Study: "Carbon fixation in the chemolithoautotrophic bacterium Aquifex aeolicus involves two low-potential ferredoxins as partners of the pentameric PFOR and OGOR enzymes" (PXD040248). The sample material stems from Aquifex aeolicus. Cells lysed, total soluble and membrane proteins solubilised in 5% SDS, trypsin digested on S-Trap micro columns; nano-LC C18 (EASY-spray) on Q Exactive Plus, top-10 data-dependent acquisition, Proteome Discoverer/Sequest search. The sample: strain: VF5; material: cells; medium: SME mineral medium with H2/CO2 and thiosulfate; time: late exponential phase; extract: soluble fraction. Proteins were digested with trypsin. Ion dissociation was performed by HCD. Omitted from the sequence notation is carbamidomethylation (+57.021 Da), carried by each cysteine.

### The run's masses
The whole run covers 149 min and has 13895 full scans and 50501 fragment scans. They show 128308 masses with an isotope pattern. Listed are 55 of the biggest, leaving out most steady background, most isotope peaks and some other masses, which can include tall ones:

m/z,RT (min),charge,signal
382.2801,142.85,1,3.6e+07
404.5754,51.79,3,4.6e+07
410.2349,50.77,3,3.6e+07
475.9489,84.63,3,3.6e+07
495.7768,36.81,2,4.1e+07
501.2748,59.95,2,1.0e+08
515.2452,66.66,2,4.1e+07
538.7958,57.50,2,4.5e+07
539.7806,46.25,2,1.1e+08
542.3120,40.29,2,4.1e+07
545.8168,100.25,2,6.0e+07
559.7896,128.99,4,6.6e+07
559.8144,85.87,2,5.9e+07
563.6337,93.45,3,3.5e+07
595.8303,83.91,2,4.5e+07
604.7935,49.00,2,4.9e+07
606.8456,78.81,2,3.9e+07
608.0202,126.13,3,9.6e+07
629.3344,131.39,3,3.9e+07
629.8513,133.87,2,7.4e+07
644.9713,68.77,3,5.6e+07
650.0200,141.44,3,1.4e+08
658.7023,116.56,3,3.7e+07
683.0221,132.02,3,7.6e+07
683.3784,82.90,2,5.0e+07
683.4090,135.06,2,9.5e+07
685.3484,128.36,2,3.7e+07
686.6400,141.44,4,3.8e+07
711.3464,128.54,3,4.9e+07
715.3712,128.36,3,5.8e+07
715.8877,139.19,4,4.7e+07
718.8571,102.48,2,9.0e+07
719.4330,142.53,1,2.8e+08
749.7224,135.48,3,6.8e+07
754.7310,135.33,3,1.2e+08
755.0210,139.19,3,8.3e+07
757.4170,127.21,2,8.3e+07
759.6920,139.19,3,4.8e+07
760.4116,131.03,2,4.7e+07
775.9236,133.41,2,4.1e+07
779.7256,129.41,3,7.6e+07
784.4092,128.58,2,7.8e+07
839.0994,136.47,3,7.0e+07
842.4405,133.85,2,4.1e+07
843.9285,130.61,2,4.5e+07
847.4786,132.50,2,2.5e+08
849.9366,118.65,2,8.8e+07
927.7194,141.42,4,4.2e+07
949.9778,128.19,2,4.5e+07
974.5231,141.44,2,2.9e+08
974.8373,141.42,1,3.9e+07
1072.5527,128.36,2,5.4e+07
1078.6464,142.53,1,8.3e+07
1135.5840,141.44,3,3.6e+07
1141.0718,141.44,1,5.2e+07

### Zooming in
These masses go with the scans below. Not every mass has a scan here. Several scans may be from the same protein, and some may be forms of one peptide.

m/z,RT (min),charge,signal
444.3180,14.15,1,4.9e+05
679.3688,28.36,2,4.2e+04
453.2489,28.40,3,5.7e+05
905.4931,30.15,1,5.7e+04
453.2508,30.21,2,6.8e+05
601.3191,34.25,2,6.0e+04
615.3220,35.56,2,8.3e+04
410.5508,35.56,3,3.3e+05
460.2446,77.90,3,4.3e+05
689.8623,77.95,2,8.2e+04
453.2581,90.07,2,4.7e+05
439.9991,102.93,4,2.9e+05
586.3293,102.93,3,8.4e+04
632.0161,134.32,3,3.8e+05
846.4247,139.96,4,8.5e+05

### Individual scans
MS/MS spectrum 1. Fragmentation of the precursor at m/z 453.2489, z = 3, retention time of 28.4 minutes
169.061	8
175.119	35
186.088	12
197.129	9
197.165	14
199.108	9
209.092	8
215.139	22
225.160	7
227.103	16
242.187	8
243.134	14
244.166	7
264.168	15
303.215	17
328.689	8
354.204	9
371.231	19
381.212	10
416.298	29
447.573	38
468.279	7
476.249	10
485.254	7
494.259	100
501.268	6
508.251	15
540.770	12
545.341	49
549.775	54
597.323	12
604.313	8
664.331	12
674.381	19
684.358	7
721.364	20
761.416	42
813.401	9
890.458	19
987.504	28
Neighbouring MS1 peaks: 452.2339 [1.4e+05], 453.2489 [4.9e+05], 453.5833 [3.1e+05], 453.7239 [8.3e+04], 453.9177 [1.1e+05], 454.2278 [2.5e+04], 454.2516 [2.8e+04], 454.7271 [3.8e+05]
Fragment matches: 494.259 [y8++], 549.775 [y9-H2O++], 545.341 [y4+], 761.416 [y6+], 447.573 [precursor-NH3+++], 175.119 [y1+], 416.298 [y3+], 987.504 [y8+], 215.139 [LE-CO internal], 890.458 [y7+], 371.231 [b3+], 674.381 [y5+], 303.215 [y2+], 227.103 [EP internal], 264.168 [y4-H2O++], 243.134 [LE internal], 597.323 [b5+], 381.212 [y6++], 199.108 [EP-CO internal], 354.204 [b3-NH3+], 813.401 [b7+], 242.187 [b2+], 209.092 [EP-H2O internal], 328.689 [y5-H2O++], 225.160 [b2-NH3+], 468.279 [b4+], 684.358 [b6+], 485.254 [y8-H2O++]
Possible peptides:
* KLEPESEELKR, 99%

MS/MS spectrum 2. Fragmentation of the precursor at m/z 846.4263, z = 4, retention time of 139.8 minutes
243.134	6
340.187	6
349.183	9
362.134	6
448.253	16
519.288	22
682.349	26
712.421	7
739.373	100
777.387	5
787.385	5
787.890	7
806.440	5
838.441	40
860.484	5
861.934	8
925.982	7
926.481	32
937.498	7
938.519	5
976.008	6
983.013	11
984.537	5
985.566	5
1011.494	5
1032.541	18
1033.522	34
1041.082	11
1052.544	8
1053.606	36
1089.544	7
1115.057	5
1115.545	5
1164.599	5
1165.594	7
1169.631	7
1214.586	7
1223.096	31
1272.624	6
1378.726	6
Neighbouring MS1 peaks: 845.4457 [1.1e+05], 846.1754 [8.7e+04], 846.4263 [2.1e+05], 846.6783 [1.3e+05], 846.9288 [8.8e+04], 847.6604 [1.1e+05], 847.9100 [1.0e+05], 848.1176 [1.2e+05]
Fragment matches: 739.373 [y7+], 838.441 [y8+], 1033.522 [b17++], 926.481 [b15++], 1223.096 [b20++], 682.349 [y6+], 519.288 [y5+], 448.253 [y4+], 349.183 [y3+], 1052.544 [y10+], 1214.586 [b20-NH3++], 712.421 [b6+], 937.498 [y9+], 1165.594 [b19++], 1272.624 [b21++], 243.134 [EL internal], 976.008 [b16++], 1378.726 [b11+], 340.187 [b3-NH3+], 787.385 [y21+++], 777.387 [b19+++], 1115.057 [b18++]
Possible peptides:
* VKELLEFYENLKEESVDYTDVVGYAVSSR isolated at M+1, 99%

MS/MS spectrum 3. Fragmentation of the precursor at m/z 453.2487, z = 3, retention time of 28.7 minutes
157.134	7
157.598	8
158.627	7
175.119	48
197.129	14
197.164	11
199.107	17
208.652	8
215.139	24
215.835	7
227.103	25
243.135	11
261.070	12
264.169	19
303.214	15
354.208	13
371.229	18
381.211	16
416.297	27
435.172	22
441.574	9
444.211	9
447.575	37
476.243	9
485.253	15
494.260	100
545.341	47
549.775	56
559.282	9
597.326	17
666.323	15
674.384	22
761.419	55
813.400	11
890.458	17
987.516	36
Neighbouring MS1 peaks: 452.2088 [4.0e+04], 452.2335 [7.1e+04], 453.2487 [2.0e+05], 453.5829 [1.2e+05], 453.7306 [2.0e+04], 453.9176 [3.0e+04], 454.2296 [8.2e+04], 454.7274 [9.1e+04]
Same precursor as scan 1 and at about the same time. Shared peaks include scan 1's y3+, y4+, y5+, y6+, y6++, y7+, y8+ and y8++.
Fragment matches: 494.260 [y8++], 549.775 [y9-H2O++], 761.419 [y6+], 175.119 [y1+], 545.341 [y4+], 447.575 [precursor-NH3+++], 987.516 [y8+], 416.297 [y3+], 227.103 [EP internal], 215.139 [LE-CO internal], 674.384 [y5+], 264.169 [y4-H2O++], 371.229 [b3+], 890.458 [y7+], 597.326 [b5+], 199.107 [EP-CO internal], 381.211 [y6++], 485.253 [y8-H2O++], 303.214 [y2+], 243.135 [LE internal], 813.400 [b7+], 208.652 [y3++]
Possible peptides:
* KLEPESEELKR, 99%

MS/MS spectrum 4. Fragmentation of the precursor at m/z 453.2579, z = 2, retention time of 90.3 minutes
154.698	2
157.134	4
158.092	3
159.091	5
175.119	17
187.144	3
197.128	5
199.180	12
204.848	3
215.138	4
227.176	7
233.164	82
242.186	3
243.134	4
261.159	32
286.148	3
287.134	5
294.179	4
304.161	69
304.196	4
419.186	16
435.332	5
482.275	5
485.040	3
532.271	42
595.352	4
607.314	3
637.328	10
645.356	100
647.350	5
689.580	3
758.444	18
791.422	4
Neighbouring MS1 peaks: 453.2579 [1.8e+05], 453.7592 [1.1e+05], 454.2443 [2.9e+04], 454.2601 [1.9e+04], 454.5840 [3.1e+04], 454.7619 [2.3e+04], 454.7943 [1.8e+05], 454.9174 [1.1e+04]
Fragment matches: 645.356 [y5+], 233.164 [a2+], 304.161 [y2+], 532.271 [y4+], 261.159 [b2+], 758.444 [y6+], 175.119 [y1+], 419.186 [y3+], 199.180 [LI-CO internal], 227.176 [LI internal], 287.134 [y2-NH3+], 286.148 [y2-H2O+], 158.092 [y1-NH3+]
Possible peptides:
* FLIIDER, 99%

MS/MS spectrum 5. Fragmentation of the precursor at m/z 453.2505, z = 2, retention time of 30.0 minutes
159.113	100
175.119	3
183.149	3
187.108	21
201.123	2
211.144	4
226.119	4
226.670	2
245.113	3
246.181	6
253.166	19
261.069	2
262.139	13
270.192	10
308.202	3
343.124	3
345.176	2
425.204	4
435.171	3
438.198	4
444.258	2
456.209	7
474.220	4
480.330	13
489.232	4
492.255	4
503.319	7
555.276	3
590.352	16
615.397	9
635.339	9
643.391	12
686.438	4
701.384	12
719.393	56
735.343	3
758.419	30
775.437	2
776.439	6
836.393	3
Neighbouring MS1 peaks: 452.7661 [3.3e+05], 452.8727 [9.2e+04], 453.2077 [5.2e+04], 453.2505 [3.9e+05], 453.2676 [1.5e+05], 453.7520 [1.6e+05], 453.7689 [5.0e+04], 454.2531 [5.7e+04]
Fragment matches: 159.113 [a2+], 719.393 [y7+], 187.108 [b2+], 590.352 [y6+], 701.384 [y7-H2O+], 503.319 [y5+], 246.181 [y2+], 201.123 [SL internal], 345.176 [SGSL internal]
Possible peptides:
* SVESGSLVK, 99%
Probable second peptide in the scan: LRPLYDK [z=2] - 262.139 [y2+], 270.192 [b2+], 425.204 [y3+], 480.330 [b4+], 635.339 [y5+], 643.391 [b5+], 758.419 [b6+]

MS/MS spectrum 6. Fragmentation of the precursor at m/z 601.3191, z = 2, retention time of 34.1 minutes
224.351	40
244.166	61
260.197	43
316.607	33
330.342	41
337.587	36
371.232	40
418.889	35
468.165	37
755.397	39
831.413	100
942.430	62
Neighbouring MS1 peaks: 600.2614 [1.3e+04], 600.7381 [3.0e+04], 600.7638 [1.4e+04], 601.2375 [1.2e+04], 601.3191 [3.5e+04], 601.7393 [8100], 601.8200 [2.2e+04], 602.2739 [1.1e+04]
Relative to scan 3, this peptide measures about 156.10 Da lighter. Recurring here: scan 3's b3+. Moved by the same mass: scan 3's y3+ to 260.197 (y2+ here), y8+ to 831.413 (y7+ here).
Fragment matches: 831.413 [y7+], 942.430 [b8+], 260.197 [y2+], 371.232 [b3+]
Possible peptides:
* KLEPESEELK, 60%
* anything else, 40%

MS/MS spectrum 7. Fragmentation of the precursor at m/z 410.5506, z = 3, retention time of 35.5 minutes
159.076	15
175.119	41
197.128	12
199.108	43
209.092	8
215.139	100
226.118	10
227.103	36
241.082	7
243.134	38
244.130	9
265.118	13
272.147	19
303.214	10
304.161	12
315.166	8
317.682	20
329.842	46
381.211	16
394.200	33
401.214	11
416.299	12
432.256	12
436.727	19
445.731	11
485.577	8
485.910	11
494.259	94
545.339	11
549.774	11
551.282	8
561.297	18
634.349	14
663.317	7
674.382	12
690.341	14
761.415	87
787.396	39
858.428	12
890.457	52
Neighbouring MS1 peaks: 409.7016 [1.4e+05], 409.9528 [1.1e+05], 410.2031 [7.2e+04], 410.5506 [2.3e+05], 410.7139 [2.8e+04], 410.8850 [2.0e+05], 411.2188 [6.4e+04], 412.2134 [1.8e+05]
Relative to scan 3, the neutral mass is about 128.09 Da lighter. The peaks in common include scan 3's y2+, y3+, y4+, y5+, y6+, y6++, y7+ and y8++. Shifted by that mass: scan 3's b3+ to 243.134 (b2+ here).
Fragment matches: 215.139 [a2+], 494.259 [y8++], 761.415 [y6+], 890.457 [y7+], 329.842 [y8+++], 199.108 [EP-CO internal], 175.119 [y1+], 243.134 [b2+], 227.103 [EP internal], 436.727 [y7-H2O++], 381.211 [y6++], 674.382 [y5+], 416.299 [y3+], 445.731 [y7++], 549.774 [y9-H2O++], 545.339 [y4+], 303.214 [y2+], 209.092 [EP-H2O internal]
Possible peptides:
* LEPESEELKR, 99%
Probable second peptide in the scan: YEEIDKAPEEKER [z=4] - 304.161 [y2+], 432.256 [y3+], 561.297 [y4+], 690.341 [y5+], 787.396 [y6+], 858.428 [y7+]

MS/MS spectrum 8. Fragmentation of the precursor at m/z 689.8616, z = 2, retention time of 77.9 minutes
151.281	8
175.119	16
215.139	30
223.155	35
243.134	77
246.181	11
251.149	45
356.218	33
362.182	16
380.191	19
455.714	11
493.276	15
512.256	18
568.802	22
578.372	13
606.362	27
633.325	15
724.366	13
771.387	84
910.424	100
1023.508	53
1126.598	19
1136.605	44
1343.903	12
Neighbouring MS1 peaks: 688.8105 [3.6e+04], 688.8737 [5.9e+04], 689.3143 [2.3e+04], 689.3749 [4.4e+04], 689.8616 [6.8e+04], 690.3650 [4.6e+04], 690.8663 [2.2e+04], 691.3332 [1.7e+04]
Fragment matches: 910.424 [y7+], 243.134 [b2+], 1023.508 [y8+], 1136.605 [y9+], 356.218 [b3+], 215.139 [a2+], 568.802 [y9++], 512.256 [y8++], 175.119 [y1+], 633.325 [y10++], 724.366 [y5+], 455.714 [y7++]
Possible peptides:
* LEILGEYEKER, 99%

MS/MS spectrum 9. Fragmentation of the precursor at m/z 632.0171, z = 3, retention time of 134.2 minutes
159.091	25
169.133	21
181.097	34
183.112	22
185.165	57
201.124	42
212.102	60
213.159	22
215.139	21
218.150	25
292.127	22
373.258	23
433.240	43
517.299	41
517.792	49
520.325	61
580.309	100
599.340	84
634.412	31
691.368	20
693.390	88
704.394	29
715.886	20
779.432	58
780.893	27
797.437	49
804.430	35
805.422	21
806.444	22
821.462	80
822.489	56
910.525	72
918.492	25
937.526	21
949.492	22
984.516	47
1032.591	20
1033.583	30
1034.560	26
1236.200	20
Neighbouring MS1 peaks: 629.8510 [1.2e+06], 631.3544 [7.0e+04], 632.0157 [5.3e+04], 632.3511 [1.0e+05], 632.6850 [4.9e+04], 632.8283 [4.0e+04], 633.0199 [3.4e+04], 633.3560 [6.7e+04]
Fragment matches: 580.309 [y5+], 693.390 [y6+], 599.340 [b5+], 910.525 [b8+], 779.432 [b7-H2O+], 185.165 [LV-CO internal], 797.437 [b7+], 984.516 [y8+], 433.240 [y4+], 201.124 [y2-NH3+], 804.430 [y7-NH3+], 218.150 [y2+], 292.127 [YQ internal], 213.159 [LV internal], 215.139 [TL internal]
Possible peptides:
* KEELVPTLYQLFSQAK, 99%

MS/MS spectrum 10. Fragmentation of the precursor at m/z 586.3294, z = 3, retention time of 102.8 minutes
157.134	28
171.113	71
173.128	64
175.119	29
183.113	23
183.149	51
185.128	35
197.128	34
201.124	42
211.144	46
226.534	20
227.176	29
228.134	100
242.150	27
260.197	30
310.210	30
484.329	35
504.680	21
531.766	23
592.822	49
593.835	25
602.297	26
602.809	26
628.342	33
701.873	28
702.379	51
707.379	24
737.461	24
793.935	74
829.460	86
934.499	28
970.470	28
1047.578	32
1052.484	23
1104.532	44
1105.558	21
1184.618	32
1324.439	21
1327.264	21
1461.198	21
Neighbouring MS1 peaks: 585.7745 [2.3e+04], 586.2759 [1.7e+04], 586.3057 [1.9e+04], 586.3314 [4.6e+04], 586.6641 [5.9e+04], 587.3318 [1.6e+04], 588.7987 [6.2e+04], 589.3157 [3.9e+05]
Fragment matches: 829.460 [y14++], 793.935 [y13++], 171.113 [b2+], 592.822 [y9++], 628.342 [y10++], 1047.578 [y8+], 260.197 [y2+], 701.873 [y11++], 934.499 [y7+], 242.150 [b3+]
Possible peptides:
* VAALFAHLYERPEIK, 99%

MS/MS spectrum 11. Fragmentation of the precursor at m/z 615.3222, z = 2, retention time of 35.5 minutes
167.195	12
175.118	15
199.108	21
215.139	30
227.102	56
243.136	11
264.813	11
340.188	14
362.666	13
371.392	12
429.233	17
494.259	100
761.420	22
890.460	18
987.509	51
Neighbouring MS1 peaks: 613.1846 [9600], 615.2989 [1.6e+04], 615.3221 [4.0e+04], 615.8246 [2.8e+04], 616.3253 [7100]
The same neutral mass as scan 7, at another charge and at about the same time. The peaks in common include that scan's b2+, y1+, y6+, y7+ and y8++.
Fragment matches: 494.259 [y8++], 227.102 [EP internal], 987.509 [y8+], 215.139 [a2+], 761.420 [y6+], 199.108 [EP-CO internal], 890.460 [y7+], 175.118 [y1+], 340.188 [b3+], 243.136 [b2+]
Possible peptides:
* LEPESEELKR, 90%

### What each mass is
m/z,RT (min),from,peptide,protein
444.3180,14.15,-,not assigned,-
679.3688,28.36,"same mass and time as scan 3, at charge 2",KLEPESEELKR,PLD phosphodiesterase domain-containing protein (O67704)
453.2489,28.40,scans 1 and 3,KLEPESEELKR,PLD phosphodiesterase domain-containing protein (O67704)
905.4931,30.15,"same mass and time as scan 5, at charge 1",SVESGSLVK,PLD phosphodiesterase domain-containing protein (O67704)
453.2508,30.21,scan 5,SVESGSLVK,PLD phosphodiesterase domain-containing protein (O67704)
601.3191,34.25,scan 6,KLEPESEELK (uncertain),"PLD phosphodiesterase domain-containing protein (O67704), if the peptide is right"
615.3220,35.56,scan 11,LEPESEELKR,PLD phosphodiesterase domain-containing protein (O67704)
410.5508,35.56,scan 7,LEPESEELKR,PLD phosphodiesterase domain-containing protein (O67704)
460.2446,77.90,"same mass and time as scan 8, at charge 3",LEILGEYEKER,PLD phosphodiesterase domain-containing protein (O67704)
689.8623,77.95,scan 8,LEILGEYEKER,PLD phosphodiesterase domain-containing protein (O67704)
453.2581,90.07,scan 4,FLIIDER,PLD phosphodiesterase domain-containing protein (O67704)
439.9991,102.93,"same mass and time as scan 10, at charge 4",VAALFAHLYERPEIK,PLD phosphodiesterase domain-containing protein (O67704)
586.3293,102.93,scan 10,VAALFAHLYERPEIK,PLD phosphodiesterase domain-containing protein (O67704)
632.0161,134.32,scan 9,KEELVPTLYQLFSQAK,PLD phosphodiesterase domain-containing protein (O67704)
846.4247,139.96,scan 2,VKELLEFYENLKEESVDYTDVVGYAVSSR isolated at M+1,PLD phosphodiesterase domain-containing protein (O67704)

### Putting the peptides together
- Scans 1, 2, 3, 4, 5, 7, 8, 9, 10 and 11: 8 peptides of PLD phosphodiesterase domain-containing protein (aq_1852, O67704). These scans cover residues 6-21, 89-95, 127-155, 213-227, 231-241 and 250-269 of its 625 residues. Scan 6 may belong here too.